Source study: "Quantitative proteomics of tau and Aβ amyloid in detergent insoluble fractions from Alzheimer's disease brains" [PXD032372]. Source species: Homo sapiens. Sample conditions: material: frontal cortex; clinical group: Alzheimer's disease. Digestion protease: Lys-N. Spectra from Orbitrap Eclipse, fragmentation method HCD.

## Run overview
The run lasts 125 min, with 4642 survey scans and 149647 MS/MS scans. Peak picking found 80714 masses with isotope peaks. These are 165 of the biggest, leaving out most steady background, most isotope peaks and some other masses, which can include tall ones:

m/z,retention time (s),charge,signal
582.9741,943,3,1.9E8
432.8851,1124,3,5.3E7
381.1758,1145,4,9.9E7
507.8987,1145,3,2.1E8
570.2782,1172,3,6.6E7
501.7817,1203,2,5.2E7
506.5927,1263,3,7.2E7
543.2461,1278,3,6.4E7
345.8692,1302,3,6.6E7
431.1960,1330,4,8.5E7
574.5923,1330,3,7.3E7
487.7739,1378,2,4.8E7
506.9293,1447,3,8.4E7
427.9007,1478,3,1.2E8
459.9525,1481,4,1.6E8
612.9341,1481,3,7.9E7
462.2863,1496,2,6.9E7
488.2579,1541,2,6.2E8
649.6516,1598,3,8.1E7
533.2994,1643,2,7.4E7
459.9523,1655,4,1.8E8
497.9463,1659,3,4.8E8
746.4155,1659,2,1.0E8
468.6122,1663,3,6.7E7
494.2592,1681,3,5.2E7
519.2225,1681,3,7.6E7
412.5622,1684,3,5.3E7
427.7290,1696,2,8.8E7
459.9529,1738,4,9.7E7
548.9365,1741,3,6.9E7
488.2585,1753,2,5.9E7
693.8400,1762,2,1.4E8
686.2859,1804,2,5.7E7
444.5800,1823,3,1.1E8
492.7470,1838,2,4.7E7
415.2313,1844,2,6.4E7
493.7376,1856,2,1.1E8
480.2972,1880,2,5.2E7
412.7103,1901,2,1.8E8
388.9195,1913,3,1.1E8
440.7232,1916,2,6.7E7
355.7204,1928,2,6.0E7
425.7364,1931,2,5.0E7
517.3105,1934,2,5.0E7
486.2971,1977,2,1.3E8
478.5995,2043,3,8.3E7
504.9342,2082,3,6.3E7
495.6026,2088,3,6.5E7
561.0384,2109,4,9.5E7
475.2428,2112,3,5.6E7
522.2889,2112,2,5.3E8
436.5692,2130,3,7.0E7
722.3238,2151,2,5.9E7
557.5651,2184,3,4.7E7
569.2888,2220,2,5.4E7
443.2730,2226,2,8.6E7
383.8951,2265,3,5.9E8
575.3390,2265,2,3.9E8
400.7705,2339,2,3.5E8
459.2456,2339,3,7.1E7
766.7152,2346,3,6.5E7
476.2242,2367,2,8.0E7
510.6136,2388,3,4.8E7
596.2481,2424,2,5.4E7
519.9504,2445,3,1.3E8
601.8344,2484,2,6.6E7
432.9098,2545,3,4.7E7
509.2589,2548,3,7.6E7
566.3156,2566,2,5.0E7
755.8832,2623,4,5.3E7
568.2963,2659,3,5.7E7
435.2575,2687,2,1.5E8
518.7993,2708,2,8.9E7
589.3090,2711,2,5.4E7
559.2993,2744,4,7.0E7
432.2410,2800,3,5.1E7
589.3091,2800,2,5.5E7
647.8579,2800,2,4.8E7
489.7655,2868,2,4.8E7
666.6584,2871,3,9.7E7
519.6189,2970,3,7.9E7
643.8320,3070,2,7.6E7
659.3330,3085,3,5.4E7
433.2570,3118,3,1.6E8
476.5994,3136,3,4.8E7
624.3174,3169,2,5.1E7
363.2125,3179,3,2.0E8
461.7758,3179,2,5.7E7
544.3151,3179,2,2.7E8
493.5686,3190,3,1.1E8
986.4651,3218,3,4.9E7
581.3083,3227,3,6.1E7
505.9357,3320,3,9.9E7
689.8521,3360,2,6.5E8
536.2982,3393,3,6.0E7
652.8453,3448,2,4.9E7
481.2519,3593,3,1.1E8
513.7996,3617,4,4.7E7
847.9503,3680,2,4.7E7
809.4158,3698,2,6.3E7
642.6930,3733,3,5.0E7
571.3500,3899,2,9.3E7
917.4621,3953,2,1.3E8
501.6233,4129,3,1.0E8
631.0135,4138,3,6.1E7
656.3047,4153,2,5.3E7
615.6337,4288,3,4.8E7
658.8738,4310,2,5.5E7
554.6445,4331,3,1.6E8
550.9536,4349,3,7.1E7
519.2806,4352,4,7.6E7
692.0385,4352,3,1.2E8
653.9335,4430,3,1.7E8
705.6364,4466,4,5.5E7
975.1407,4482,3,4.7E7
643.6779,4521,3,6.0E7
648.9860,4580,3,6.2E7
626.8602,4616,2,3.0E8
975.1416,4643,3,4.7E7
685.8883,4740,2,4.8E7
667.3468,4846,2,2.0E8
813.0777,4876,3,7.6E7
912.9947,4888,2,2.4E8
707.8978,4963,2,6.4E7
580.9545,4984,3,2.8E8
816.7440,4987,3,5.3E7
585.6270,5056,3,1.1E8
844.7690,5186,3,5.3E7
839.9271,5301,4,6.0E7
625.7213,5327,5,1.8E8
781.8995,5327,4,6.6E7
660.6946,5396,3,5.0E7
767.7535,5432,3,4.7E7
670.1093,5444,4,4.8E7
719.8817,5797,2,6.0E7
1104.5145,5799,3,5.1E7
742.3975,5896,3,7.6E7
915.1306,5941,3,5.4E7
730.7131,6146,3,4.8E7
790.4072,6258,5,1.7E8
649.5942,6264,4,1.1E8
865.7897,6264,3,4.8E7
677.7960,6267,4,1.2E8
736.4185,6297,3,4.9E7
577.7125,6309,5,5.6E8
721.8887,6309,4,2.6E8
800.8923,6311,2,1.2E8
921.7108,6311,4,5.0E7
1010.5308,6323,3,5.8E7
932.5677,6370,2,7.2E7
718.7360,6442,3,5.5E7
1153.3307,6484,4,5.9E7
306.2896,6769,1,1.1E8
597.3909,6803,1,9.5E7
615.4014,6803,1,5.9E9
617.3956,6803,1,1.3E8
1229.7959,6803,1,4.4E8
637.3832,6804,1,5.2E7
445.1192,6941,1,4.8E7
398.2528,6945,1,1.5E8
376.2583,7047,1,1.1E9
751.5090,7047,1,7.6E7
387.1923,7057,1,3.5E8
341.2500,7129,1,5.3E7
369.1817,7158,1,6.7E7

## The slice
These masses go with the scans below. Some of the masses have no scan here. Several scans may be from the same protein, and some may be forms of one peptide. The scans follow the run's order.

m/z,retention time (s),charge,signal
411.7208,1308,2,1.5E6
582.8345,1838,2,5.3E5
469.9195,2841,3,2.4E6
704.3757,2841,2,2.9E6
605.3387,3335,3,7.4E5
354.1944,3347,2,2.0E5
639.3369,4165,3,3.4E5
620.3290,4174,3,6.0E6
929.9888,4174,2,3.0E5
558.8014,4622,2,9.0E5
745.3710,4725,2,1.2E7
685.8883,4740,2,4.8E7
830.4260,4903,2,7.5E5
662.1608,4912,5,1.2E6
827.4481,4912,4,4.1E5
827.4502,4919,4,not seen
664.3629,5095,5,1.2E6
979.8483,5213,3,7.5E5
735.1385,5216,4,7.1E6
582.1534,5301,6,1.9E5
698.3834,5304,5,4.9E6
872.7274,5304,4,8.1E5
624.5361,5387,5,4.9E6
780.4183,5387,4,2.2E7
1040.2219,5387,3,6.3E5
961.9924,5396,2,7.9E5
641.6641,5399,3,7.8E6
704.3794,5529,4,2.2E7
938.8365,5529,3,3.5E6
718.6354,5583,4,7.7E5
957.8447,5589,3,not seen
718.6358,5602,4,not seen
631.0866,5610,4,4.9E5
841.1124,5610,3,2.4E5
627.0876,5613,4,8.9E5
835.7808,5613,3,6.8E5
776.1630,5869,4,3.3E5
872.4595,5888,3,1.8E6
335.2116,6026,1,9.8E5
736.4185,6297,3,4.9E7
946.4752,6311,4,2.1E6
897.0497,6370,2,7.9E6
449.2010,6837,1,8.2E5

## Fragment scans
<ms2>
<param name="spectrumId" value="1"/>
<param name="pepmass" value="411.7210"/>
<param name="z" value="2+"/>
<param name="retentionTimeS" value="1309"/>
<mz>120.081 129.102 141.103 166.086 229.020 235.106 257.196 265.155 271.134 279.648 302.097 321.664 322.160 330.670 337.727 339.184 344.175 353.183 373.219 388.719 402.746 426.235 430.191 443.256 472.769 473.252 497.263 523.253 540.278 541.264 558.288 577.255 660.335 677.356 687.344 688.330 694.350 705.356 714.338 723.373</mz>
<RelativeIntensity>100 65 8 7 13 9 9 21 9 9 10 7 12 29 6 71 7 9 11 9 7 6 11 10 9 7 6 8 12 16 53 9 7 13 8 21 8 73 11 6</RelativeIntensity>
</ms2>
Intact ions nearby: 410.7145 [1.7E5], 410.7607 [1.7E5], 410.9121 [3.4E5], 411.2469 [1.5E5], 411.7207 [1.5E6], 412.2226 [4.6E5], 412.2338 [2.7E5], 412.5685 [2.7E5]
Ion assignments: 120.081 is immonium F, 705.356 is b6, 558.288 is b5, 265.155 is y2, 688.330 is b6-NH3, 541.264 is b5-NH3, 540.278 is b5-H2O, 430.191 is int(KGED), 443.256 is b4, 302.097 is int(GED), 257.196 is b2, 353.183 is b6++, 271.134 is b5-NH3++, 279.648 is b5++, 687.344 is b6-H2O, 344.175 is b6-H2O++, 426.235 is b4-NH3
Peptide: KKGEDFV, probability 0.95

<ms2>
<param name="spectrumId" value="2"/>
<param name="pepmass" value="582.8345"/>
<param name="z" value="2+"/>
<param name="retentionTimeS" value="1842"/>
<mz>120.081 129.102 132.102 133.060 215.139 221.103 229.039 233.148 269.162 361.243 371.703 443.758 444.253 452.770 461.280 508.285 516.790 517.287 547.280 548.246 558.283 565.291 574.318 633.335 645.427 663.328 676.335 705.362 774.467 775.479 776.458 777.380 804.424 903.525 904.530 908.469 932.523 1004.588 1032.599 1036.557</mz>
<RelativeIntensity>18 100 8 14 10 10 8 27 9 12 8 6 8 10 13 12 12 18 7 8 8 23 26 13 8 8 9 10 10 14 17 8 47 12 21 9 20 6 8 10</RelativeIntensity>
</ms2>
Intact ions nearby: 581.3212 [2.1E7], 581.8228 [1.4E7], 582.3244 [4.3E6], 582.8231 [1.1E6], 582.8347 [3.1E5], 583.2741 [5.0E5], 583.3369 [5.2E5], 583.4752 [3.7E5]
Ion assignments: 804.424 is b7, 233.148 is y2, 574.318 is precursor-NH3++, 932.523 is b8, 517.287 is b9++, 120.081 is immonium F, 361.243 is y3, 508.285 is b9-H2O++, 1036.557 is y9, 215.139 is y2-H2O, 705.362 is b6, 908.469 is y8, 132.102 is y1, 558.283 is b5
Peptide: KKGEDFVKTL, probability 0.99

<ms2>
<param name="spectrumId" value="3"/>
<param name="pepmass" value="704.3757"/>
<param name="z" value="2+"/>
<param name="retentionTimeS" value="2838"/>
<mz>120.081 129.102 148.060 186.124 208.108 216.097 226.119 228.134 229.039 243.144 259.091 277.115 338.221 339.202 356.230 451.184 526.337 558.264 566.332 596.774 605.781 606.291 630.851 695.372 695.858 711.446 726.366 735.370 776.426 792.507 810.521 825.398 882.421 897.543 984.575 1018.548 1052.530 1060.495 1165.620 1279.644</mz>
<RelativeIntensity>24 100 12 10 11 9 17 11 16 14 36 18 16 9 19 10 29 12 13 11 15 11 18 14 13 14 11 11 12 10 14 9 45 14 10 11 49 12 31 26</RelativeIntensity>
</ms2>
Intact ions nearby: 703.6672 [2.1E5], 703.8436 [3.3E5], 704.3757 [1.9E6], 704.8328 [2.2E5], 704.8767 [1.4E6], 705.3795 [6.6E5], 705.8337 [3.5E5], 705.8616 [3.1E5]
Ion assignments: 1052.530 is y10, 882.421 is y8, 259.091 is y2-H2O, 1165.620 is y11, 526.337 is b5, 1279.644 is y12, 120.081 is immonium F, 356.230 is b3, 630.851 is b12++, 226.119 is b2-NH3, 338.221 is b3-H2O, 695.372 is precursor-H2O++, 810.521 is b8, 243.144 is b2, 711.446 is b7, 897.543 is b9, 566.332 is b11++, 695.858 is precursor-NH3++, 148.060 is y1, 228.134 is int(NL), 792.507 is b8-H2O, 984.575 is b10, 186.124 is int(GK), 451.184 is int(SSFE), 825.398 is y7, 339.202 is b3-NH3
Peptide: KNLGIGKVSSFEE, probability 0.99

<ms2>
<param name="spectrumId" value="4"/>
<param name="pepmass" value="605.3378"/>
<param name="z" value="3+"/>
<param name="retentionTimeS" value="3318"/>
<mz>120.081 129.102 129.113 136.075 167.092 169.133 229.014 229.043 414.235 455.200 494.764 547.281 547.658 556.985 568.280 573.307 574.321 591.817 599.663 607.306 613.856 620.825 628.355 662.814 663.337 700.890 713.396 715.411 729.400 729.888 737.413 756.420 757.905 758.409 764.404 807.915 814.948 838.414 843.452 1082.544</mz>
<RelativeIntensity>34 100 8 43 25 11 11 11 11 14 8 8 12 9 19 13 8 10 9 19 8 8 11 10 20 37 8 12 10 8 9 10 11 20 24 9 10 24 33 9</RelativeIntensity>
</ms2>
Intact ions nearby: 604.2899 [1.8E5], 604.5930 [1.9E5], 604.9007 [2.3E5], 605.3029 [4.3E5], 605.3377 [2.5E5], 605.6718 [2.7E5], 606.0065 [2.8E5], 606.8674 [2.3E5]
Ion assignments: 700.890 is y14++, 843.452 is y17++, 764.404 is y8, 758.409 is y15++, 568.280 is y6, 455.200 is y5, 414.235 is b4, 814.948 is y16++, 599.663 is precursor-NH3+++, 129.113 is immonium R
Peptide: KGLDPARVNVPVIGGH[Carbamidomethyl]AG, probability 0.35; or anything else, probability 0.65

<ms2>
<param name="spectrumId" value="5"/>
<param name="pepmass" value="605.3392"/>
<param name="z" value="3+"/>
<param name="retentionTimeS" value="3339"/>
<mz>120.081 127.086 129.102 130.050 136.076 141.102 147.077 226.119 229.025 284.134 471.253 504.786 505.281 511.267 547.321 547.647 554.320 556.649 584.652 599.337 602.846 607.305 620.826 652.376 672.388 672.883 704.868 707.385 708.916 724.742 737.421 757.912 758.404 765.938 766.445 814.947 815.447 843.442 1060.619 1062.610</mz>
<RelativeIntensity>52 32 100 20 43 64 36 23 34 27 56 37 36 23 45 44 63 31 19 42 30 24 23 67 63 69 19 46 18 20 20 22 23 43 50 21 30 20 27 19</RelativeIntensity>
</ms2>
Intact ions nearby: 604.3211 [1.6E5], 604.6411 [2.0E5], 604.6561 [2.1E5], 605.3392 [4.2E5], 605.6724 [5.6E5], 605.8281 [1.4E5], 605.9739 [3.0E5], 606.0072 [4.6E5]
Ion assignments: 652.376 is b12++, 141.102 is b3-H2O++, 554.320 is b10++, 672.388 is y14++, 471.253 is b4, 766.445 is b15++ 13C, 707.385 is y8, 765.938 is b15++, 599.337 is precursor-H2O+++, 504.786 is b9++, 147.077 is y2, 815.447 is y16++ 13C, 602.846 is b11++, 284.134 is y3, 511.267 is y6, 758.404 is y15++, 814.947 is y16++, 737.421 is b14++, 843.442 is y17++, 708.916 is b13++
Peptide: KGLD[Carbamidomethyl]PARVNVPVIGGHAG, probability 0.85; or anything else, probability 0.15

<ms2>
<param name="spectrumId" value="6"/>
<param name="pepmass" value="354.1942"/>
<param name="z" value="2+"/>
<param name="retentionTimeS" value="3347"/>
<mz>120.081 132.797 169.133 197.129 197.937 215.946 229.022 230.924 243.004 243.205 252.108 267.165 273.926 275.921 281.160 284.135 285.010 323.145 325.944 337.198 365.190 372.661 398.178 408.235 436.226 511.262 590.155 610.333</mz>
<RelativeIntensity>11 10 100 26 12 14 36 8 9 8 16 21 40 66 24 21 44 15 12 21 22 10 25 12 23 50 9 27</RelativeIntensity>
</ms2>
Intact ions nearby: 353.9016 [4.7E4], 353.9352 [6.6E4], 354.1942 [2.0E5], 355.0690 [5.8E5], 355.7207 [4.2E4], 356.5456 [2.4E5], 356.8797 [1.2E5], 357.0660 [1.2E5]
Ion assignments: 169.133 is a2, 511.262 is y6, 610.333 is y7, 197.129 is b2, 398.178 is y5, 281.160 is b6++, 365.190 is int(IGGH), 284.135 is y3, 252.108 is int(GGH), 323.145 is y4-H2O
Peptide: PVIGGHAG, probability 0.98

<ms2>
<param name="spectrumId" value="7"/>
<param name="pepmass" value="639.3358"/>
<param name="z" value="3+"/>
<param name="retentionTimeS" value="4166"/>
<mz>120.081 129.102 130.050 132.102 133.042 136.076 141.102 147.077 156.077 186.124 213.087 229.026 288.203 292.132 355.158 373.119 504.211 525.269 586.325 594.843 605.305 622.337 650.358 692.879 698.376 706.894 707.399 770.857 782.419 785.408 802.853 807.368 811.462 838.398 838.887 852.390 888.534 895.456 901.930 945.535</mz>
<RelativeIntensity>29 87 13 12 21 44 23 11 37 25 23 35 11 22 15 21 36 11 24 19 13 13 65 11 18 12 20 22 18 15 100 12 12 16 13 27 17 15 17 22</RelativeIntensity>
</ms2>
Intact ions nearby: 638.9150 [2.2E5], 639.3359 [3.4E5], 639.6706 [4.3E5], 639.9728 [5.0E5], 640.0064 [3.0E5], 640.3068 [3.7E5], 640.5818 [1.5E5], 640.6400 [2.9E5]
Ion assignments: 650.358 is b12++, 136.076 is immonium Y, 504.211 is y4, 586.325 is b11++, 945.535 is b9, 292.132 is y2, 133.042 is immonium C(cam), 373.119 is int(PDC[Carbamidomethyl]), 698.376 is b13-NH3++, 888.534 is b8, 355.158 is int(PEQ), 132.102 is y1, 706.894 is b13++
Peptide: KAAVK[Carbamidomethyl]GYLGPEQLPDC[Carbamidomethyl]L, probability 0.15; or K[Carbamidomethyl]AAVKGYLGPEQLPDC[Carbamidomethyl]L, probability 0.10; or [Carbamidomethyl]-KAAVKGYLGPEQLPDC[Carbamidomethyl]L, probability 0.10; or anything else, probability 0.65

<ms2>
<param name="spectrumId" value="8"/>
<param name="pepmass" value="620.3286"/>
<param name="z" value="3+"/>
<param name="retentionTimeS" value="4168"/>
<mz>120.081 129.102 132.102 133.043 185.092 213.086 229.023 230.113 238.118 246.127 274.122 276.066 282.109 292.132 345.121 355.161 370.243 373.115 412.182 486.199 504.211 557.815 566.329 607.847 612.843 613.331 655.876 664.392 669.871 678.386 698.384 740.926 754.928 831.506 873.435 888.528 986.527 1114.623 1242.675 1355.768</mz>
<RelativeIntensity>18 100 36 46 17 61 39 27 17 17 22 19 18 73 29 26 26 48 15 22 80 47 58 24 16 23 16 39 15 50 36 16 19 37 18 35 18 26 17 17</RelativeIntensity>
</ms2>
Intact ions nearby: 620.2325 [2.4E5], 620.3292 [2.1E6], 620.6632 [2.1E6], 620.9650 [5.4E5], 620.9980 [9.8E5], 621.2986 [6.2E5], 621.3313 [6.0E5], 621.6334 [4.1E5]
Ion assignments: 504.211 is y4, 292.132 is y2, 213.086 is int(PD), 678.386 is b13++, 373.115 is int(PDC[Carbamidomethyl]), 557.815 is b11++, 133.043 is immonium C(cam), 831.506 is b8, 132.102 is y1, 888.528 is b9, 355.161 is int(PEQ), 1114.623 is b11, 370.243 is b4, 613.331 is b12-NH3++, 274.122 is y2-H2O, 486.199 is y4-H2O, 276.066 is int(DC[Carbamidomethyl]), 185.092 is int(PD-CO), 1355.768 is b13, 1242.675 is b12, 612.843 is b12-H2O++, 669.871 is b13-NH3++, 412.182 is int(GPEQ)
Peptide: KAAVKGYLGPEQLPDC[Carbamidomethyl]L, probability 0.99

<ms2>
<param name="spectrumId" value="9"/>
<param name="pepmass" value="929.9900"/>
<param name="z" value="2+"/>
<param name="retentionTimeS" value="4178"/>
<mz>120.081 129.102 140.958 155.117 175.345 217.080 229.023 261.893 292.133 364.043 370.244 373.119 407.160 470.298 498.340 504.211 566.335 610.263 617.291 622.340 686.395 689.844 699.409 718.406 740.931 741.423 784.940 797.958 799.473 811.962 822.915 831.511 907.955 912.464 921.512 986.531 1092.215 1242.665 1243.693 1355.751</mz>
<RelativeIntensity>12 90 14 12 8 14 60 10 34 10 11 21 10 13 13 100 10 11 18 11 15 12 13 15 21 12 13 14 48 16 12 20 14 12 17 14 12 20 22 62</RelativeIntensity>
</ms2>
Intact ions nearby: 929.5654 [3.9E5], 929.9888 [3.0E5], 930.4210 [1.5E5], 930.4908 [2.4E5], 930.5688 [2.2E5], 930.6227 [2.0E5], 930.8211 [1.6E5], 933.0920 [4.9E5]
The same neutral mass as scan 8, in a different charge state and at about the same time. Recurring here: that scan's b4, b8, b12, b13, y2 and y4.
Ion assignments: 504.211 is y4, 1355.751 is b13, 292.133 is y2, 373.119 is int(PDC[Carbamidomethyl]), 1242.665 is b12, 831.511 is b8, 617.291 is y5, 718.406 is b14-NH3++, 498.340 is b5, 370.244 is b4, 407.160 is y3
Peptide: KAAVKGYLGPEQLPDC[Carbamidomethyl]L, probability 0.90

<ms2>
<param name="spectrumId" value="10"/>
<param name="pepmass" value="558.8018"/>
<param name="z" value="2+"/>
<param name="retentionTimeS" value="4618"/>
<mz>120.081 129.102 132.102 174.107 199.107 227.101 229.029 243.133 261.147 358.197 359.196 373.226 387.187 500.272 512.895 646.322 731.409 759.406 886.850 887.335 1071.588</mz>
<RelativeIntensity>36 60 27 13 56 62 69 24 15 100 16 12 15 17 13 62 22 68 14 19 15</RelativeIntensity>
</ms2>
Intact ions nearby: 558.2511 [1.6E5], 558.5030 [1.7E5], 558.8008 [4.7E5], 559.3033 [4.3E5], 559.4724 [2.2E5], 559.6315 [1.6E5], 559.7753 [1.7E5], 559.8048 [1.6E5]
Ion assignments: 358.197 is y3, 759.406 is b7, 227.101 is int(PE), 646.322 is b6, 199.107 is int(PE-CO), 132.102 is y1, 243.133 is y2-H2O, 731.409 is a7, 387.187 is int(ISDA), 261.147 is y2, 373.226 is b3
Peptide: KMISDAIPEL, probability 0.99

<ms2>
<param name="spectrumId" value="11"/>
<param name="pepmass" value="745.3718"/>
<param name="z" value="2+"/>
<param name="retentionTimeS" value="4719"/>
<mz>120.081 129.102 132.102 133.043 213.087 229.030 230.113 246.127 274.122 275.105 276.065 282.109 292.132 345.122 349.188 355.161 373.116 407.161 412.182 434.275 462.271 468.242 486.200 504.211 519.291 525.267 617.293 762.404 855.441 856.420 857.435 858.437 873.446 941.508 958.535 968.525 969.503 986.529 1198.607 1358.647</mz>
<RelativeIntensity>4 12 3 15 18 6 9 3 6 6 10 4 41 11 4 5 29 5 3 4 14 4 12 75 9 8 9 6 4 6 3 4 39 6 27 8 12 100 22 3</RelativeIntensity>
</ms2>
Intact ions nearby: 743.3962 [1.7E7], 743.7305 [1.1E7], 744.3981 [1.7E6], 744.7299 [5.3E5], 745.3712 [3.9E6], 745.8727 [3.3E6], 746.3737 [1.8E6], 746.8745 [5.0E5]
Compared with scan 8, this peptide measures about 369.23 Da lighter. The peaks in common include scan 8's y1, y2 and y4. Shifted by that mass: scan 8's b8 to 462.271 (b4 here), b9 to 519.291 (b5 here), b12 to 873.446 (b8 here), b13 to 986.529 (b9 here).
Ion assignments: 986.529 is b9, 504.211 is y4, 292.132 is y2, 873.446 is b8, 373.116 is int(PDC[Carbamidomethyl]), 958.535 is a9, 1198.607 is b11, 213.087 is int(PD), 133.043 is immonium C(cam), 462.271 is b4, 969.503 is b9-NH3, 486.200 is y4-H2O, 276.065 is int(DC[Carbamidomethyl]), 617.293 is y5, 519.291 is b5, 968.525 is b9-H2O, 856.420 is b8-NH3, 274.122 is y2-H2O, 407.161 is y3, 355.161 is int(PEQ), 434.275 is a4, 468.242 is int(PEQL), 349.188 is b3, 855.441 is b8-H2O, 1358.647 is b12, 412.182 is int(GPEQ), 132.102 is y1
Peptide: KGYLGPEQLPDC[Carbamidomethyl]L, probability 0.99

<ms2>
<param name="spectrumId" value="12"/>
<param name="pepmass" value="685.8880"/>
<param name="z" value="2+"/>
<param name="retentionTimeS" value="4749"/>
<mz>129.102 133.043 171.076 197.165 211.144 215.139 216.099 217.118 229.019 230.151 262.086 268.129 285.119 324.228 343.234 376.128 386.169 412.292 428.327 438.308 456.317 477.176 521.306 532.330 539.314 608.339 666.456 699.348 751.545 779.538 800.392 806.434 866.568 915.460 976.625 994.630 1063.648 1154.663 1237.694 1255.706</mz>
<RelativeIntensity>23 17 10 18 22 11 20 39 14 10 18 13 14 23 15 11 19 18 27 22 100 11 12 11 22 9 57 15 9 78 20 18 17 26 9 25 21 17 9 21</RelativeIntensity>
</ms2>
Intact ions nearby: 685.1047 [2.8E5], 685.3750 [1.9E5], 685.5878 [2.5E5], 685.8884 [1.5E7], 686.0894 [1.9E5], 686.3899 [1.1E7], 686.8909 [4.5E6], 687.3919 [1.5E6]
Ion assignments: 456.317 is b4, 779.538 is b7, 666.456 is b6, 217.118 is y2, 915.460 is y8, 994.630 is b9, 324.228 is int(IIP), 438.308 is b4-H2O, 211.144 is int(IP), 1255.706 is b11, 800.392 is y7-H2O, 216.099 is int(SQ), 262.086 is int(C[Carbamidomethyl]T), 866.568 is b8, 133.043 is immonium C(cam), 1154.663 is b10, 699.348 is int(PLISQC[Carbamidomethyl]), 343.234 is b3, 477.176 is int(SQC[Carbamidomethyl]T), 215.139 is int(TI), 376.128 is int(SQC[Carbamidomethyl]), 230.151 is b2, 751.545 is a7, 976.625 is b9-H2O, 1237.694 is b11-H2O
Peptide: KTIIPLISQC[Carbamidomethyl]TP, probability 0.99

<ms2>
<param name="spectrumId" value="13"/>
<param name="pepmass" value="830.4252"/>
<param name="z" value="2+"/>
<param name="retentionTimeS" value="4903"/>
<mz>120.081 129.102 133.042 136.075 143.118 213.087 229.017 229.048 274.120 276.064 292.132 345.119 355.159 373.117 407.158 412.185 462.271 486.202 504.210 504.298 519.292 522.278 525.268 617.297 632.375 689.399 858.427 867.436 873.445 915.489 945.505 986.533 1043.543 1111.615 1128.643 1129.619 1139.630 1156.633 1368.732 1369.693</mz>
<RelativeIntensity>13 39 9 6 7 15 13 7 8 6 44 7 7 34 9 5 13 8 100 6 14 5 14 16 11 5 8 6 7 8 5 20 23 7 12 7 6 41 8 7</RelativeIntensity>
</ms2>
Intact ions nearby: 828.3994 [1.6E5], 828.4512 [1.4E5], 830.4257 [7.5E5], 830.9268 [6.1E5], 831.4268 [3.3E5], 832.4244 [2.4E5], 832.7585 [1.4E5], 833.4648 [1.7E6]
Compared with scan 11, this peptide measures about 170.11 Da heavier. Shared peaks include scan 11's y2, y3, y4 and y5. Shifted by that mass: scan 11's b3 to 519.292 (b5 here), b4 to 632.375 (b6 here), b5 to 689.399 (b7 here), b8 to 1043.543 (b10 here), b9 to 1156.633 (b11 here).
Ion assignments: 504.210 is y4, 292.132 is y2, 1156.633 is b11, 373.117 is int(PDC[Carbamidomethyl]), 1043.543 is b10, 617.297 is y5, 213.087 is int(PD), 519.292 is b5, 462.271 is int(KGYL), 1128.643 is a11, 632.375 is b6, 133.042 is immonium C(cam), 407.158 is y3, 486.202 is y4-H2O, 915.489 is b9, 274.120 is y2-H2O, 355.159 is int(PEQ), 143.118 is a2, 276.064 is int(DC[Carbamidomethyl]), 136.075 is immonium Y, 689.399 is b7, 522.278 is b10++, 412.185 is int(GPEQ)
Peptide: AVKGYLGPEQLPDC[Carbamidomethyl]L, probability 0.99

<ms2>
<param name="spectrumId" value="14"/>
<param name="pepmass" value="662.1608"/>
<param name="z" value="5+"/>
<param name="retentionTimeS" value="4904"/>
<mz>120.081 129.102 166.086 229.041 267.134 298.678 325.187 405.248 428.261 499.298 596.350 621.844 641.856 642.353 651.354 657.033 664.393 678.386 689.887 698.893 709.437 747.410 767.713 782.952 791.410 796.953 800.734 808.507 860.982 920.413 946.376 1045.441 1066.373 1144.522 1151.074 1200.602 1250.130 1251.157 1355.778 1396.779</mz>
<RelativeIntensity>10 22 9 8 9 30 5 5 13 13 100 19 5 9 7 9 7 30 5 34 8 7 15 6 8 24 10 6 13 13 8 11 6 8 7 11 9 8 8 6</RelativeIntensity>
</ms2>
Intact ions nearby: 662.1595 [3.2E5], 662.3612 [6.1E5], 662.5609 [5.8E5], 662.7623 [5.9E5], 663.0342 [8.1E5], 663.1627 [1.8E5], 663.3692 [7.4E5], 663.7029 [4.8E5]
Ion assignments: 596.350 is y6, 678.386 is b13++, 298.678 is y6++, 621.844 is b12++, 767.713 is b21+++, 428.261 is y4, 499.298 is y5, 1200.602 is b22++, 800.734 is b22+++, 1250.130 is b23++, 657.033 is b18+++, 1355.778 is b13, 709.437 is y7, 1151.074 is b21++, 808.507 is y8, 325.187 is int(PAGV)
Peptide: KAAVKGYLGPEQLPDC[Carbamidomethyl]LKGC[Carbamidomethyl]DVVVIPAGVPR, probability 0.90

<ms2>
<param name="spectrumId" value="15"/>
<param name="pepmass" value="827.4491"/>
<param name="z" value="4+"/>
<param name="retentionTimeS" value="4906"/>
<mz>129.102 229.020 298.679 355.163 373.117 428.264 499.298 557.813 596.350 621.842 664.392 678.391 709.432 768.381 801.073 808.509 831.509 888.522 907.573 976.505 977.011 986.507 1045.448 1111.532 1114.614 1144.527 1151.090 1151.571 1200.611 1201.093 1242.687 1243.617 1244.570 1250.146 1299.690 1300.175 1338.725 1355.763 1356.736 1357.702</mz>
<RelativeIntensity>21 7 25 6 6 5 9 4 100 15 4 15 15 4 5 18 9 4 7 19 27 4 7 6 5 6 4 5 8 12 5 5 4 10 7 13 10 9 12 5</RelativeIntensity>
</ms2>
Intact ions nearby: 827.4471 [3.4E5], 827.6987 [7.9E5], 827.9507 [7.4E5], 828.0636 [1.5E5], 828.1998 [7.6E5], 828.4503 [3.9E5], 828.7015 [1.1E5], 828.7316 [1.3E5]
Same neutral mass as scan 14, in a different charge state and at about the same time. Recurring here: scan 14's b22++, b23++, y4, y5, y6, y6++, y7 and y8.
Ion assignments: 596.350 is y6, 977.011 is y18++ 13C, 298.679 is y6++, 976.505 is y18++, 808.509 is y8, 678.391 is b13++, 709.432 is y7, 621.842 is b12++, 1338.725 is y13, 1250.146 is b23++, 831.509 is b8, 499.298 is y5, 1355.763 is b13, 1200.611 is b22++, 907.573 is y9, 1299.690 is b24++, 373.117 is int(PDC[Carbamidomethyl]), 355.163 is int(PEQ), 1114.614 is b11, 428.264 is y4, 1242.687 is b12, 888.522 is b9, 557.813 is b11++, 1151.090 is b21++
Peptide: KAAVKGYLGPEQLPDC[Carbamidomethyl]LKGC[Carbamidomethyl]DVVVIPAGVPR, probability 0.90

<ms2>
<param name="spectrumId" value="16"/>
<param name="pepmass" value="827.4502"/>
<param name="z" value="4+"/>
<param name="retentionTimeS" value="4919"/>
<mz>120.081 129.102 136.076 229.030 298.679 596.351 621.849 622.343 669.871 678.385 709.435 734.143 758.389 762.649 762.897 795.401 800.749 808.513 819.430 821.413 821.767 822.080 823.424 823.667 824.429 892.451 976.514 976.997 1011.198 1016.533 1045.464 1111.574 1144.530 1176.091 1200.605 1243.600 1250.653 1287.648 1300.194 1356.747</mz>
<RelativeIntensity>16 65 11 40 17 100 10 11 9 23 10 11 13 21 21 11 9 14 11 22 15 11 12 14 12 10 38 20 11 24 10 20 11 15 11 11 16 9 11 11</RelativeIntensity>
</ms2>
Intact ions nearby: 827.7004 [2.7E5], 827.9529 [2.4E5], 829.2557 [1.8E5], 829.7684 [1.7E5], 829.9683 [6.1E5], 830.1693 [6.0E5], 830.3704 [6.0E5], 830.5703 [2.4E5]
Same neutral mass as scan 14, at another charge and at about the same time. Recurring here: scan 14's b12++, b13++, b22++, b22+++, y6, y6++, y7 and y8.
Ion assignments: 596.351 is y6, 976.514 is y18++, 678.385 is b13++, 298.679 is y6++, 808.513 is y8, 1200.605 is b22++, 136.076 is immonium Y, 709.435 is y7, 621.849 is b12++, 669.871 is y13++, 800.749 is b22+++
Peptide: KAAVKGYLGPEQLPDC[Carbamidomethyl]LKGC[Carbamidomethyl]DVVVIPAGVPR, probability 0.60; or anything else, probability 0.40

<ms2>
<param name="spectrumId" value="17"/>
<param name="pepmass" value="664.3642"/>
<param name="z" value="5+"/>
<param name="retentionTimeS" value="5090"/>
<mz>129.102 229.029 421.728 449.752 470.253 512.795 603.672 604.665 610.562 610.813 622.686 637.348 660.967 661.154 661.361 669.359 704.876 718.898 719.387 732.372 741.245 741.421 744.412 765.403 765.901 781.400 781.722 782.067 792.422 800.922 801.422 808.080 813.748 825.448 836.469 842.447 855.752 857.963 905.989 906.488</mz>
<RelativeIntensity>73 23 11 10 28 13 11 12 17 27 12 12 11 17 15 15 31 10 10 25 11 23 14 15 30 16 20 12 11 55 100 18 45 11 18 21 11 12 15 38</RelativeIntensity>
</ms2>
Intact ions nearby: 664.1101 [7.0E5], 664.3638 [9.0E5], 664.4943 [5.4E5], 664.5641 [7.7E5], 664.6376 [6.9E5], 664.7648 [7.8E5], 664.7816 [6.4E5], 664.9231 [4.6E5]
Ion assignments: 704.876 is y14++, 470.253 is y14+++, 836.469 is b15++, 744.412 is b13++, 637.348 is b17+++, 603.672 is b16+++, 660.967 is precursor-NH3^5, 449.752 is y8++
Peptide: KNSPLVSRLTLYDIAHTPGVAADLSHIETKA, probability 0.60; or anything else, probability 0.40

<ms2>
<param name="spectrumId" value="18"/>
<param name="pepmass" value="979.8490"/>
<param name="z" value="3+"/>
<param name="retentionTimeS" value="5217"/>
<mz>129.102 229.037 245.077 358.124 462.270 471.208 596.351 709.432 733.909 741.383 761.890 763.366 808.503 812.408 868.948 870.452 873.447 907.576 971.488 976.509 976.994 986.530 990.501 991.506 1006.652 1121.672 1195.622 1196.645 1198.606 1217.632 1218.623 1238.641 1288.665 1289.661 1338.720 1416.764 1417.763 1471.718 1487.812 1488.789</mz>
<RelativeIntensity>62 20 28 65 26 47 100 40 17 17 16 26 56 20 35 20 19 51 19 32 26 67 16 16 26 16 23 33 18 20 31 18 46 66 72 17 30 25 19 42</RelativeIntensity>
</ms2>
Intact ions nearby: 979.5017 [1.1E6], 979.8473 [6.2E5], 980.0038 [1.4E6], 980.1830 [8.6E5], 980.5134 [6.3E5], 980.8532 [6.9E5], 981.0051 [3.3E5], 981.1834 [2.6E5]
Compared with scan 15, this peptide measures about 369.24 Da lighter. The peaks in common include that scan's y6, y7, y8, y9, y13 and y18++. Shifted by that mass: that scan's b8 to 462.270 (b4 here), b12 to 873.447 (b8 here), b13 to 986.530 (b9 here).
Ion assignments: 596.351 is y6, 1338.720 is y13, 986.530 is b9, 808.503 is y8, 907.576 is y9, 709.432 is y7, 976.509 is y18++, 462.270 is b4, 1006.652 is y10, 1471.718 is b13, 873.447 is b8, 1238.641 is y23++, 1198.606 is b11, 733.909 is y14++, 1121.672 is y11
Peptide: KGYLGPEQLPDC[Carbamidomethyl]LKGC[Carbamidomethyl]DVVVIPAGVPR, probability 0.90

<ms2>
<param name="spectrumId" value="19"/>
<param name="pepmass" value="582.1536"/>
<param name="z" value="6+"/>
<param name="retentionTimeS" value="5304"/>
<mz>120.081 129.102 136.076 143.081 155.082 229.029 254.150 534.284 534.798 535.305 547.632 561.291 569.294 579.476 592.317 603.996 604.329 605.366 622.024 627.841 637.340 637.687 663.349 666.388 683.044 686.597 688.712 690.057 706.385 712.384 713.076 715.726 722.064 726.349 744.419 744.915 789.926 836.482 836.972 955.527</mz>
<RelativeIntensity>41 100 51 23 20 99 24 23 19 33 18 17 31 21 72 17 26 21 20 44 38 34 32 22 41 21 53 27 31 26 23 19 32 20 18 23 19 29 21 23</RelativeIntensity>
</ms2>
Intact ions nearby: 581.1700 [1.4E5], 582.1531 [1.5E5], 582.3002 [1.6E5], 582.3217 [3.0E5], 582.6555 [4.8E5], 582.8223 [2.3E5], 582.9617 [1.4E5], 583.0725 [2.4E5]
Ion assignments: 592.317 is y11++, 688.712 is b19+++, 136.076 is immonium Y, 627.841 is y12++, 663.349 is y13++, 836.482 is b15++, 254.150 is int(PGV), 955.527 is y9, 744.915 is b13++ 13C, 605.366 is b11++, 789.926 is y16++, 534.798 is y10++, 744.419 is b13++
Peptide: KNSPLVSRLTLYDIAHTPGVAADLSHIETKAAV, probability 0.90

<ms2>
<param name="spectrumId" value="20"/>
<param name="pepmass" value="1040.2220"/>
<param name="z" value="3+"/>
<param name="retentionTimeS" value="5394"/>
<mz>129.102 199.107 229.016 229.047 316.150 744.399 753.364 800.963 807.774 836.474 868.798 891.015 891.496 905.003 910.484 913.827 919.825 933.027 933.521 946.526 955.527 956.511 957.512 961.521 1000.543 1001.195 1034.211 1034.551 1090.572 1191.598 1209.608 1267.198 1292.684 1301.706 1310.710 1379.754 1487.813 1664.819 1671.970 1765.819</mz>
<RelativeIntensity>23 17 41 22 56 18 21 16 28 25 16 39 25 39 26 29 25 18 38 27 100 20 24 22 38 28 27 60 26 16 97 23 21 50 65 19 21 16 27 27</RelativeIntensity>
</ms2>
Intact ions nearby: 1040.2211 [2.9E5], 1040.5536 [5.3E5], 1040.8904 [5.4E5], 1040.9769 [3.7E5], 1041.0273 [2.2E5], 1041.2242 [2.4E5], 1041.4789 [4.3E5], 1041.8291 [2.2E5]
Ion assignments: 955.527 is b17++, 1209.608 is y12, 1310.710 is b25++, 1034.551 is precursor-NH3+++, 316.150 is int(DLS), 1301.706 is b25-H2O++, 905.003 is b16++, 1034.211 is precursor-H2O+++, 946.526 is b17-H2O++, 836.474 is b15++, 1267.198 is b24++, 1487.813 is b13, 199.107 is int(TP), 1191.598 is y12-H2O, 800.963 is b14++
Peptide: KNSPLVSRLTLYDIAHTPGVAADLSHIET, probability 0.90

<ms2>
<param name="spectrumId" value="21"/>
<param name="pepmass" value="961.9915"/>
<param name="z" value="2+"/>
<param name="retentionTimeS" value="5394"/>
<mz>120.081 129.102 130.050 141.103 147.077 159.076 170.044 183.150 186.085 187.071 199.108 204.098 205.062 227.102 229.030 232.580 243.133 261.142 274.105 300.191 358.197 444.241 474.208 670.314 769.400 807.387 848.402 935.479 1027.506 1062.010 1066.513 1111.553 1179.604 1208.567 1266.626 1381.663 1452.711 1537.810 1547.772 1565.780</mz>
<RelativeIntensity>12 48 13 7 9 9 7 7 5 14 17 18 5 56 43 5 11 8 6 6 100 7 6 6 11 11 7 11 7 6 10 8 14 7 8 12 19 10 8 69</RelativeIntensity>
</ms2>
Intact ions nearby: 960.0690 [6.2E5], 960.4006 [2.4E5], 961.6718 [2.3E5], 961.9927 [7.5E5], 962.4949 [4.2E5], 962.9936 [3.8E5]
Relative to scan 10, the neutral mass is about 806.38 Da heavier. Recurring here: scan 10's y2 and y3. Shifted by that mass: that scan's b3 to 1179.604 (b10 here), b6 to 1452.711 (b13 here), b7 to 1565.780 (b14 here).
Ion assignments: 358.197 is y3, 1565.780 is b14, 227.102 is int(PE), 1452.711 is b13, 199.108 is int(PE-CO), 187.071 is int(DA), 1179.604 is b10, 1381.663 is b12, 120.081 is immonium F, 807.387 is b7, 243.133 is y2-H2O, 935.479 is b8, 1066.513 is b9, 159.076 is int(DA-CO), 1547.772 is b14-H2O, 1266.626 is b11, 261.142 is y2, 848.402 is y15++
Peptide: KVSSFEEKMISDAIPEL, probability 0.99

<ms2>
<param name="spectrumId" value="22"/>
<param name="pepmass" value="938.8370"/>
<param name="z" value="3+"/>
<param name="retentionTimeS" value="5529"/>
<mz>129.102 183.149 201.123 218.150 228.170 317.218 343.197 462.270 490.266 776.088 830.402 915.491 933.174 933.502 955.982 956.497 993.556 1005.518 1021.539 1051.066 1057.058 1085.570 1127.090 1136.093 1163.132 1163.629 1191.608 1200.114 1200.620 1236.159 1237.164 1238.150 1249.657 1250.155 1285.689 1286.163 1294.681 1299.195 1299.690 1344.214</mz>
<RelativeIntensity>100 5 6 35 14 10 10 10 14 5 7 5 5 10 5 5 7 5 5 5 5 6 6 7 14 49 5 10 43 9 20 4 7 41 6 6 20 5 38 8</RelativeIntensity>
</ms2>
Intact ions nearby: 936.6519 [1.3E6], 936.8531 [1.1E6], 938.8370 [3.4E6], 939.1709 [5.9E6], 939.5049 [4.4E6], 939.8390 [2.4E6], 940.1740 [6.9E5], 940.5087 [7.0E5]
Ion assignments: 218.150 is y2, 228.170 is b2, 1163.132 is y22++, 490.266 is b4, 343.197 is b3, 1200.114 is b22++, 317.218 is y3, 462.270 is a4, 1249.657 is b23++, 830.402 is b7, 201.123 is y2-NH3, 1191.608 is b22-NH3++
Peptide: KVDFPQDQLTALTGRIQEAGTEVVKA, probability 0.90

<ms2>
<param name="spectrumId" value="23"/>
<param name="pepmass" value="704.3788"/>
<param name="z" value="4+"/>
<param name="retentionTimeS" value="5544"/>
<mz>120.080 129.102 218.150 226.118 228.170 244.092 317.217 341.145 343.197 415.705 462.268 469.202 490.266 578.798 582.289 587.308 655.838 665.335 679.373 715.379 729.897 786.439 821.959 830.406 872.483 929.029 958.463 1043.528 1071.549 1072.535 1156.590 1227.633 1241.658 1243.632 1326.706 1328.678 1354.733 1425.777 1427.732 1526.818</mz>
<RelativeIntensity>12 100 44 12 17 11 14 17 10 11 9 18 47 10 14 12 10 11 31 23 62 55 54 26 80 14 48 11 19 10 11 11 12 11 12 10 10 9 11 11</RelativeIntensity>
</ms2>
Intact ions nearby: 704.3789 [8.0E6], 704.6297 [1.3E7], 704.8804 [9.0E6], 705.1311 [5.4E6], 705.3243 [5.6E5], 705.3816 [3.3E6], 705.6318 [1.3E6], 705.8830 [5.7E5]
Same neutral mass as scan 22, at another charge and at about the same time. The peaks in common include that scan's b2, b3, b4, b7, y2 and y3.
Ion assignments: 872.483 is y17++, 729.897 is y14++, 786.439 is y15++, 821.959 is y16++, 958.463 is b8, 490.266 is b4, 218.150 is y2, 679.373 is y13++, 830.406 is b7, 715.379 is b6, 1071.549 is b9, 469.202 is int(PQDQ), 341.145 is int(PQD), 228.170 is b2, 317.217 is y3, 929.029 is y18++, 582.289 is int(PQDQL), 120.080 is immonium F, 226.118 is int(PQ), 415.705 is b7++, 244.092 is int(QD), 1243.632 is b11, 343.197 is b3, 462.268 is a4
Peptide: KVDFPQDQLTALTGRIQEAGTEVVKA, probability 0.99

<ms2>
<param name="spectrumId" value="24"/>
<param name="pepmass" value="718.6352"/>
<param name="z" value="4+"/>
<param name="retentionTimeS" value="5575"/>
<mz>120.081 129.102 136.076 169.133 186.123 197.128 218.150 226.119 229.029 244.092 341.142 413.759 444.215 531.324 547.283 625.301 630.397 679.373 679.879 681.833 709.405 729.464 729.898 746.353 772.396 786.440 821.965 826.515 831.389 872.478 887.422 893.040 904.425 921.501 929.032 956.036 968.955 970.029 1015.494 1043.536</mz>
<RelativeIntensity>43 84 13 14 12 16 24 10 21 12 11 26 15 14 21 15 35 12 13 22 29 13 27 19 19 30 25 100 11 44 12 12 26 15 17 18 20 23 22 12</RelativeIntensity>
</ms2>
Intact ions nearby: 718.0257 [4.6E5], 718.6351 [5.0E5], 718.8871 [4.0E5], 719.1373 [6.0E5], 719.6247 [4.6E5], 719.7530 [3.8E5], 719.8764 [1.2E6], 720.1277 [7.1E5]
Ion assignments: 872.478 is y17++, 120.081 is immonium F, 786.440 is y15++, 729.898 is y14++, 821.965 is y16++, 218.150 is y2, 547.283 is b4, 772.396 is b6, 929.032 is y18++, 444.215 is b7++, 679.879 is y13++ 13C, 186.123 is b1, 887.422 is b7, 679.373 is y13++, 341.142 is int(PQD)
Peptide: [Carbamidomethyl]-KVDFPQDQLTALTGRIQEAGTEVVKA, probability 0.25; or KVD[Carbamidomethyl]FPQDQLTALTGRIQEAGTEVVKA, probability 0.10; or anything else, probability 0.65

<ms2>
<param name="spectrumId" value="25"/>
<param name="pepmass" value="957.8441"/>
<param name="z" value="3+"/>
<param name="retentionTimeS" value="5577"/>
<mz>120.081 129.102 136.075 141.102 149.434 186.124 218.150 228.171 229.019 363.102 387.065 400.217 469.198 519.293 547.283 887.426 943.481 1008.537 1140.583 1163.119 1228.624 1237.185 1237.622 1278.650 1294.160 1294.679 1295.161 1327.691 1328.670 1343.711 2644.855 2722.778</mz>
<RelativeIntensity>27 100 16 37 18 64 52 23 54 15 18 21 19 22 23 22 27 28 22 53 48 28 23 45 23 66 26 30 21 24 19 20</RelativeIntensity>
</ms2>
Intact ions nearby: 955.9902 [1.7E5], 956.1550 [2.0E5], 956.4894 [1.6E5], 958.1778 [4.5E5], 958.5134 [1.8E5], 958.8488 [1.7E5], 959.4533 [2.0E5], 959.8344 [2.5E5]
Ion assignments: 186.124 is b1, 1163.119 is y22++, 218.150 is y2, 1228.624 is b22++, 1327.691 is b24++, 120.081 is immonium F, 1343.711 is y25++, 547.283 is b4, 1294.160 is y24++, 887.426 is b7, 519.293 is a4, 400.217 is b3
Peptide: [Carbamidomethyl]-KVDFPQDQLTALTGRIQEAGTEVVKA, probability 0.25; or K[Carbamidomethyl]VDFPQDQLTALTGRIQEAGTEVVKA, probability 0.05; or KVD[Carbamidomethyl]FPQDQLTALTGRIQEAGTEVVKA, probability 0.05; or anything else, probability 0.65

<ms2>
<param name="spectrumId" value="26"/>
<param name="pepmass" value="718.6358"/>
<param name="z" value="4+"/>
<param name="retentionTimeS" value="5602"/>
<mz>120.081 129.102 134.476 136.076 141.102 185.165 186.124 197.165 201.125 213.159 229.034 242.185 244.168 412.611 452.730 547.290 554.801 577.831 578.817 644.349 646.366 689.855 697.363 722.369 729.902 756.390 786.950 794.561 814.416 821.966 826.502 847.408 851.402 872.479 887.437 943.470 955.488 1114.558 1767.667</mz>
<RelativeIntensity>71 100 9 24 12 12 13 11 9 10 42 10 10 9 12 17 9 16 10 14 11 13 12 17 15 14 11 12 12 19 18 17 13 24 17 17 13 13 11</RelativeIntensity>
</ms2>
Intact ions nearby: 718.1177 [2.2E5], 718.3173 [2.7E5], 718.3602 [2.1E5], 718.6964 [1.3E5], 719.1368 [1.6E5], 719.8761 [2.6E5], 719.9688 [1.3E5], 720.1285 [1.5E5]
Ion assignments: 120.081 is immonium F, 872.479 is y17++, 821.966 is y16++, 547.290 is b4, 887.437 is b7, 729.902 is y14++, 644.349 is b5, 186.124 is b1, 646.366 is y6, 201.125 is y2-NH3
Peptide: [Carbamidomethyl]-KVDFPQDQLTALTGRIQEAGTEVVKA, probability 0.25; or KVD[Carbamidomethyl]FPQDQLTALTGRIQEAGTEVVKA, probability 0.05; or anything else, probability 0.70

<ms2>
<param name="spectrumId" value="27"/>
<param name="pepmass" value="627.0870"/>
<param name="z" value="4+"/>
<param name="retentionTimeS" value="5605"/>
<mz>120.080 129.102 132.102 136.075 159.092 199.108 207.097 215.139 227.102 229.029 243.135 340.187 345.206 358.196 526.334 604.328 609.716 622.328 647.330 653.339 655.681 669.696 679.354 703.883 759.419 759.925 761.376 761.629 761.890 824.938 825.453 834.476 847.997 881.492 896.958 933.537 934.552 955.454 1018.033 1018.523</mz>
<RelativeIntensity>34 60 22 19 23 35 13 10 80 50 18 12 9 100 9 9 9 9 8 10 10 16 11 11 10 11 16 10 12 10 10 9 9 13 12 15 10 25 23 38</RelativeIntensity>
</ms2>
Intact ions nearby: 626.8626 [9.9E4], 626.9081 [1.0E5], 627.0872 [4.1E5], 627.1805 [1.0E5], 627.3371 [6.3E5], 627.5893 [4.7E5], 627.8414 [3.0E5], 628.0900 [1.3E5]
Ion assignments: 358.196 is y3, 120.080 is immonium F, 1018.033 is b19++, 132.102 is y1, 243.135 is y2-H2O, 761.376 is y13++, 340.187 is y3-H2O, 759.925 is b14++ 13C, 824.938 is b15++, 759.419 is b14++, 526.334 is b5
Peptide: KNLGIGKVSSFEEKMISDAIPEL, probability 0.90

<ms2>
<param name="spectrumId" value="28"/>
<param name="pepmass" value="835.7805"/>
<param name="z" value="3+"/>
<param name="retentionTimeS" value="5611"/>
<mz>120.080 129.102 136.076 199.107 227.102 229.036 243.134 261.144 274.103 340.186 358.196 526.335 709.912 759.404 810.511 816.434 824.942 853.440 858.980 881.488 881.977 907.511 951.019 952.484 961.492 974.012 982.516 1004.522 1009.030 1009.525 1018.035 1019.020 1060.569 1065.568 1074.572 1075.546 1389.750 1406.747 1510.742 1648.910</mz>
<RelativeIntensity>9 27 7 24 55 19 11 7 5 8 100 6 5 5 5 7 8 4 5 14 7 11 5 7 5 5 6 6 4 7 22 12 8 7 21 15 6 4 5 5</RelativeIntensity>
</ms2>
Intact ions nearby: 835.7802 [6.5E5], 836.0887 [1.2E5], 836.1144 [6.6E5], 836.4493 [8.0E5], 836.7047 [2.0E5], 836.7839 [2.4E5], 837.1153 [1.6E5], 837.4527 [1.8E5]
The same neutral mass as scan 27, at another charge and at about the same time. Recurring here: scan 27's b5, b15++, b19++ and y3.
Ion assignments: 358.196 is y3, 227.102 is int(PE), 199.107 is int(PE-CO), 1018.035 is b19++, 1074.572 is b20++, 1075.546 is y20++, 881.488 is b16++, 243.134 is y2-H2O, 120.080 is immonium F, 340.186 is y3-H2O, 824.942 is b15++, 1009.525 is b19-NH3++, 261.144 is y2, 1065.568 is b20-H2O++, 816.434 is b15-NH3++, 526.335 is b5, 1389.750 is b13, 982.516 is b18++, 974.012 is b18-NH3++, 810.511 is b8, 274.103 is int(SDA), 1009.030 is b19-H2O++
Peptide: KNLGIGKVSSFEEKMISDAIPEL, probability 0.90

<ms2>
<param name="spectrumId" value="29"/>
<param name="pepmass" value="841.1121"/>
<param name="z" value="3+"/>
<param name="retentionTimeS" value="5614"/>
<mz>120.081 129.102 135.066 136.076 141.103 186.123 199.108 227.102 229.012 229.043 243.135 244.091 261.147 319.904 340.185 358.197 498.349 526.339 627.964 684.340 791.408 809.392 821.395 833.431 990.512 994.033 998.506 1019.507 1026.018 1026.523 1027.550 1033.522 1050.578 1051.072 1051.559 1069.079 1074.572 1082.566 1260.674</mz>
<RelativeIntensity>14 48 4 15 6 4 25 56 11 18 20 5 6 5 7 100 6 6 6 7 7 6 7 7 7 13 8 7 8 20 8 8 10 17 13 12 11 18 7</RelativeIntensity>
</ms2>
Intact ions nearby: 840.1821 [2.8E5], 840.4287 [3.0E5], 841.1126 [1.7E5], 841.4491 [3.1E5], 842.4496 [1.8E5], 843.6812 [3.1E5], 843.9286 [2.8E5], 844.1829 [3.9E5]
Against scan 28, the neutral mass is about 15.99 Da heavier. Recurring here: that scan's b5, y2 and y3. Moved by the same mass, divided by the ion's charge: that scan's b18++ to 990.512, b19++ to 1026.018, b20++ to 1082.566.
Ion assignments: 358.197 is y3, 243.135 is y2-H2O, 1026.523 is b19++ 13C, 1082.566 is b20++, 120.081 is immonium F, 1026.018 is b19++, 998.506 is y18++, 1260.674 is b12, 990.512 is b18++, 340.185 is y3-H2O, 261.147 is y2, 526.339 is b5
Peptide: KNLGIGKVSSFEEKM[Oxidation]ISDAIPEL, probability 0.90

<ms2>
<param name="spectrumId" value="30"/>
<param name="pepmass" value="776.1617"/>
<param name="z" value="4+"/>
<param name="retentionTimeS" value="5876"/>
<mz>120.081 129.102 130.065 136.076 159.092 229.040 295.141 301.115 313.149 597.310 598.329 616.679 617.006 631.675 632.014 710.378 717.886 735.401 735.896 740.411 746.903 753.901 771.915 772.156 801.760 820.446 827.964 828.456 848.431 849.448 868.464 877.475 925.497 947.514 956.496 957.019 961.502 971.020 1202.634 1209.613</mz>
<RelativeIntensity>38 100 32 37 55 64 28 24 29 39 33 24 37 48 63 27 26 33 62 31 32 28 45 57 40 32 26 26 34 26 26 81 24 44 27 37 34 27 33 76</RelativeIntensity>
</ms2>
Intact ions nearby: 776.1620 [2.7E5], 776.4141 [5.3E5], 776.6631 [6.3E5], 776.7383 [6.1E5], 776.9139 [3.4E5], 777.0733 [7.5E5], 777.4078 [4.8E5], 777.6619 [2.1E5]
Ion assignments: 1209.613 is y12, 632.014 is b17+++ 13C, 735.896 is b13++, 631.675 is b17+++, 771.915 is precursor-NH3++++, 801.760 is b23+++, 136.076 is immonium Y, 313.149 is b3, 295.141 is b3-H2O, 827.964 is b15++, 868.464 is b25+++
Peptide: KN[Ammonia-loss]SPLVSRLTLYDIAHTPGVAADLSHIET, probability 0.35; or anything else, probability 0.65

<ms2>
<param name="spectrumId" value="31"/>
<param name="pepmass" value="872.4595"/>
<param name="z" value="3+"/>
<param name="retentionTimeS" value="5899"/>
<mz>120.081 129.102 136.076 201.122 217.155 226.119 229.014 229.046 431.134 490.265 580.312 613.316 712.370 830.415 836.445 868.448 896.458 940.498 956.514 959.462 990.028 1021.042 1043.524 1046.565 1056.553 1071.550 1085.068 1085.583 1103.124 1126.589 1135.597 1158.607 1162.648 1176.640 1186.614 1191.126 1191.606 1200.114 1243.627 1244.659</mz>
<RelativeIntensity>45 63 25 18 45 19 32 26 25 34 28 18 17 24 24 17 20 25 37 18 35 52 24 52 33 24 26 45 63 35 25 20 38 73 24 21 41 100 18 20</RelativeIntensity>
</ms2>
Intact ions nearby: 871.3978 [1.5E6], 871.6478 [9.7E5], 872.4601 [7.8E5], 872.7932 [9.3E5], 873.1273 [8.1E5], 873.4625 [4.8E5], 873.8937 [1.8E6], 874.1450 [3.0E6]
Against scan 23, this peptide measures about 199.13 Da lighter. Shared peaks include that scan's b4, b7, b9 and b11.
Ion assignments: 1200.114 is b22++, 1021.042 is b18++, 120.081 is immonium F, 217.155 is y2, 1191.606 is b22-NH3++, 956.514 is b17++, 1126.589 is b21-H2O++, 490.265 is b4, 1056.553 is b19++, 1085.068 is b20++, 1135.597 is b21++, 1071.550 is b9, 830.415 is b7, 1191.126 is b22-H2O++, 1158.607 is y11, 226.119 is int(PQ), 613.316 is b11-H2O++, 1243.627 is b11
Peptide: KVDFPQDQLTALTGRIQEAGTEVV, probability 0.90

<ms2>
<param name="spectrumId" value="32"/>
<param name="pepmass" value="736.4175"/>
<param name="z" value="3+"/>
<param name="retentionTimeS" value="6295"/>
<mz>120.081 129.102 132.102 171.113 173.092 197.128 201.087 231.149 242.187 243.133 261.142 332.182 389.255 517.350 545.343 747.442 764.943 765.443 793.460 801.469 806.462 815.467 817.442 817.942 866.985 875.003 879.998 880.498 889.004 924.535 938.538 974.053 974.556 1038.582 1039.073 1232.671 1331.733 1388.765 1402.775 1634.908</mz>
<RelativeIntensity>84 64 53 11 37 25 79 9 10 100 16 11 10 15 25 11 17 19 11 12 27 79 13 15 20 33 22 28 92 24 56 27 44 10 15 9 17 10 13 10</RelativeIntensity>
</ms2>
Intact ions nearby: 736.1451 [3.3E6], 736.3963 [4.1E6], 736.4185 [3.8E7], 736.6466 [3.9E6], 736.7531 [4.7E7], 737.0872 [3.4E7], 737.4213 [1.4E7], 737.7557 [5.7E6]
Ion assignments: 243.133 is y2-H2O, 889.004 is b16++, 120.081 is immonium F, 201.087 is int(AE), 815.467 is b15++, 938.538 is b17++, 132.102 is y1, 974.556 is b18++ 13C, 173.092 is int(AE-CO), 880.498 is b16-NH3++, 974.053 is b18++, 806.462 is b15-H2O++, 545.343 is b5, 879.998 is b16-H2O++, 765.443 is b14++ 13C, 764.943 is b14++, 261.142 is y2, 517.350 is a5, 171.113 is int(VA), 332.182 is y3, 747.442 is b7, 242.187 is b2, 389.255 is b3, 1038.582 is b19++
Peptide: KIFGVTTLDIVRANTFVAEL, probability 0.99

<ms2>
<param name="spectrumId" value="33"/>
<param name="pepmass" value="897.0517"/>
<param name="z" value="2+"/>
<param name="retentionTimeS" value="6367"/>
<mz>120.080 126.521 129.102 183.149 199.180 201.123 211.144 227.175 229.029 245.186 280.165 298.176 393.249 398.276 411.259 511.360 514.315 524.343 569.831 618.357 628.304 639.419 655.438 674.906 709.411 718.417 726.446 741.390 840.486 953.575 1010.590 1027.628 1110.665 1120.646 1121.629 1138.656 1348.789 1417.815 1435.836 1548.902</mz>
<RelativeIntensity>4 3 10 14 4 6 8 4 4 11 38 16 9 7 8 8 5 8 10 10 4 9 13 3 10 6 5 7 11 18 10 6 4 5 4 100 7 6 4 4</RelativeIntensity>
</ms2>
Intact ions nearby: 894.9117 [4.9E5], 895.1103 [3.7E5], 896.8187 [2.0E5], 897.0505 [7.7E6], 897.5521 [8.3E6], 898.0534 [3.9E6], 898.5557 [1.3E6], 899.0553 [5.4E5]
Ion assignments: 1138.656 is b13, 280.165 is int(PLS-H2O), 953.575 is b11, 298.176 is int(PLS), 655.438 is y6, 840.486 is b10, 245.186 is y2, 1010.590 is b12, 569.831 is b13++, 618.357 is b14++, 639.419 is b7, 211.144 is b2-NH3, 524.343 is int(PLSLL), 511.360 is b5, 411.259 is int(PLSL), 1348.789 is b15, 398.276 is b4, 1417.815 is b16-H2O, 201.123 is int(LS), 718.417 is b16++, 726.446 is b8, 1120.646 is b13-H2O, 1121.629 is b13-NH3, 227.175 is y2-H2O, 1110.665 is a13, 1435.836 is b16, 1548.902 is b17, 674.906 is b15++
Peptide: KVAVLGASGGIGQPLSLLL, probability 0.99

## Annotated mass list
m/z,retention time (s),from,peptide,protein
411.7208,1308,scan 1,KKGEDFV,MDH2
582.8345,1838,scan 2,KKGEDFVKTL,MDH2
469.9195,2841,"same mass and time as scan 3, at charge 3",KNLGIGKVSSFEE,MDH2
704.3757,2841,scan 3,KNLGIGKVSSFEE,MDH2
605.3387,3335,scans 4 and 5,KGLD[Carbamidomethyl]PARVNVPVIGGHAG,MDH2
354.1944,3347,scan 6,PVIGGHAG,MDH2
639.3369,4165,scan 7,KAAVK[Carbamidomethyl]GYLGPEQLPDC[Carbamidomethyl]L (only a guess),"MDH2, if the peptide is right"
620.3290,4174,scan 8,KAAVKGYLGPEQLPDC[Carbamidomethyl]L,MDH2
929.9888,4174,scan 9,KAAVKGYLGPEQLPDC[Carbamidomethyl]L,MDH2
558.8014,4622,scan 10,KMISDAIPEL,MDH2
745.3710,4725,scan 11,KGYLGPEQLPDC[Carbamidomethyl]L,MDH2
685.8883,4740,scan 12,KTIIPLISQC[Carbamidomethyl]TP,MDH2
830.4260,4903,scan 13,AVKGYLGPEQLPDC[Carbamidomethyl]L,MDH2
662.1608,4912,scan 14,KAAVKGYLGPEQLPDC[Carbamidomethyl]LKGC[Carbamidomethyl]DVVVIPAGVPR,MDH2
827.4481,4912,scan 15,KAAVKGYLGPEQLPDC[Carbamidomethyl]LKGC[Carbamidomethyl]DVVVIPAGVPR,MDH2
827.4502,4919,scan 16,KAAVKGYLGPEQLPDC[Carbamidomethyl]LKGC[Carbamidomethyl]DVVVIPAGVPR (uncertain),"MDH2, if the peptide is right"
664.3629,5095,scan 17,KNSPLVSRLTLYDIAHTPGVAADLSHIETKA (uncertain),"MDH2, if the peptide is right"
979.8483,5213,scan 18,KGYLGPEQLPDC[Carbamidomethyl]LKGC[Carbamidomethyl]DVVVIPAGVPR,MDH2
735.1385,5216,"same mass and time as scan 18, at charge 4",KGYLGPEQLPDC[Carbamidomethyl]LKGC[Carbamidomethyl]DVVVIPAGVPR,MDH2
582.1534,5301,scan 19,KNSPLVSRLTLYDIAHTPGVAADLSHIETKAAV,MDH2
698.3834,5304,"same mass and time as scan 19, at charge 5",KNSPLVSRLTLYDIAHTPGVAADLSHIETKAAV,MDH2
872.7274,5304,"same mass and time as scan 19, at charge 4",KNSPLVSRLTLYDIAHTPGVAADLSHIETKAAV,MDH2
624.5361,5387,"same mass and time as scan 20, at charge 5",KNSPLVSRLTLYDIAHTPGVAADLSHIET,MDH2
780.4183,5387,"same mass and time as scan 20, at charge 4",KNSPLVSRLTLYDIAHTPGVAADLSHIET,MDH2
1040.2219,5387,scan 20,KNSPLVSRLTLYDIAHTPGVAADLSHIET,MDH2
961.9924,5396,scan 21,KVSSFEEKMISDAIPEL,MDH2
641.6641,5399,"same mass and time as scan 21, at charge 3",KVSSFEEKMISDAIPEL,MDH2
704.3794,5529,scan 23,KVDFPQDQLTALTGRIQEAGTEVVKA,MDH2
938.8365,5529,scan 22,KVDFPQDQLTALTGRIQEAGTEVVKA,MDH2
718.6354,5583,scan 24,[Carbamidomethyl]-KVDFPQDQLTALTGRIQEAGTEVVKA (only a guess),"MDH2, if the peptide is right"
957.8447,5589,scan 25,[Carbamidomethyl]-KVDFPQDQLTALTGRIQEAGTEVVKA (only a guess),"MDH2, if the peptide is right"
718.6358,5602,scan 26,[Carbamidomethyl]-KVDFPQDQLTALTGRIQEAGTEVVKA (only a guess),"MDH2, if the peptide is right"
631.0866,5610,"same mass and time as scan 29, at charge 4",KNLGIGKVSSFEEKM[Oxidation]ISDAIPEL,MDH2
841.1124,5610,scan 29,KNLGIGKVSSFEEKM[Oxidation]ISDAIPEL,MDH2
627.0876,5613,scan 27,KNLGIGKVSSFEEKMISDAIPEL,MDH2
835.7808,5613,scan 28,KNLGIGKVSSFEEKMISDAIPEL,MDH2
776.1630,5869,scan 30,KN[Ammonia-loss]SPLVSRLTLYDIAHTPGVAADLSHIET (only a guess),"MDH2, if the peptide is right"
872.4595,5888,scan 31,KVDFPQDQLTALTGRIQEAGTEVV,MDH2
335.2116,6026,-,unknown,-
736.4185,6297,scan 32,KIFGVTTLDIVRANTFVAEL,MDH2
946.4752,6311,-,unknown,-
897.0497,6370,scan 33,KVAVLGASGGIGQPLSLLL,MDH2
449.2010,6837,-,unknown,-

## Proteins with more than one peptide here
- Scans 1, 2, 3, 5, 6, 8, 9, 10, 11, 12, 13, 14, 15, 18, 19, 20, 21, 22, 23, 27, 28, 29, 31, 32 and 33: 20 peptides of Malate dehydrogenase, mitochondrial (MDH2, P40926). These scans cover residues 26-104, 165-240, 301-323 and 328-337 of its 338 residues. Scans 4, 7, 16, 17, 24, 25, 26 and 30 may belong here too.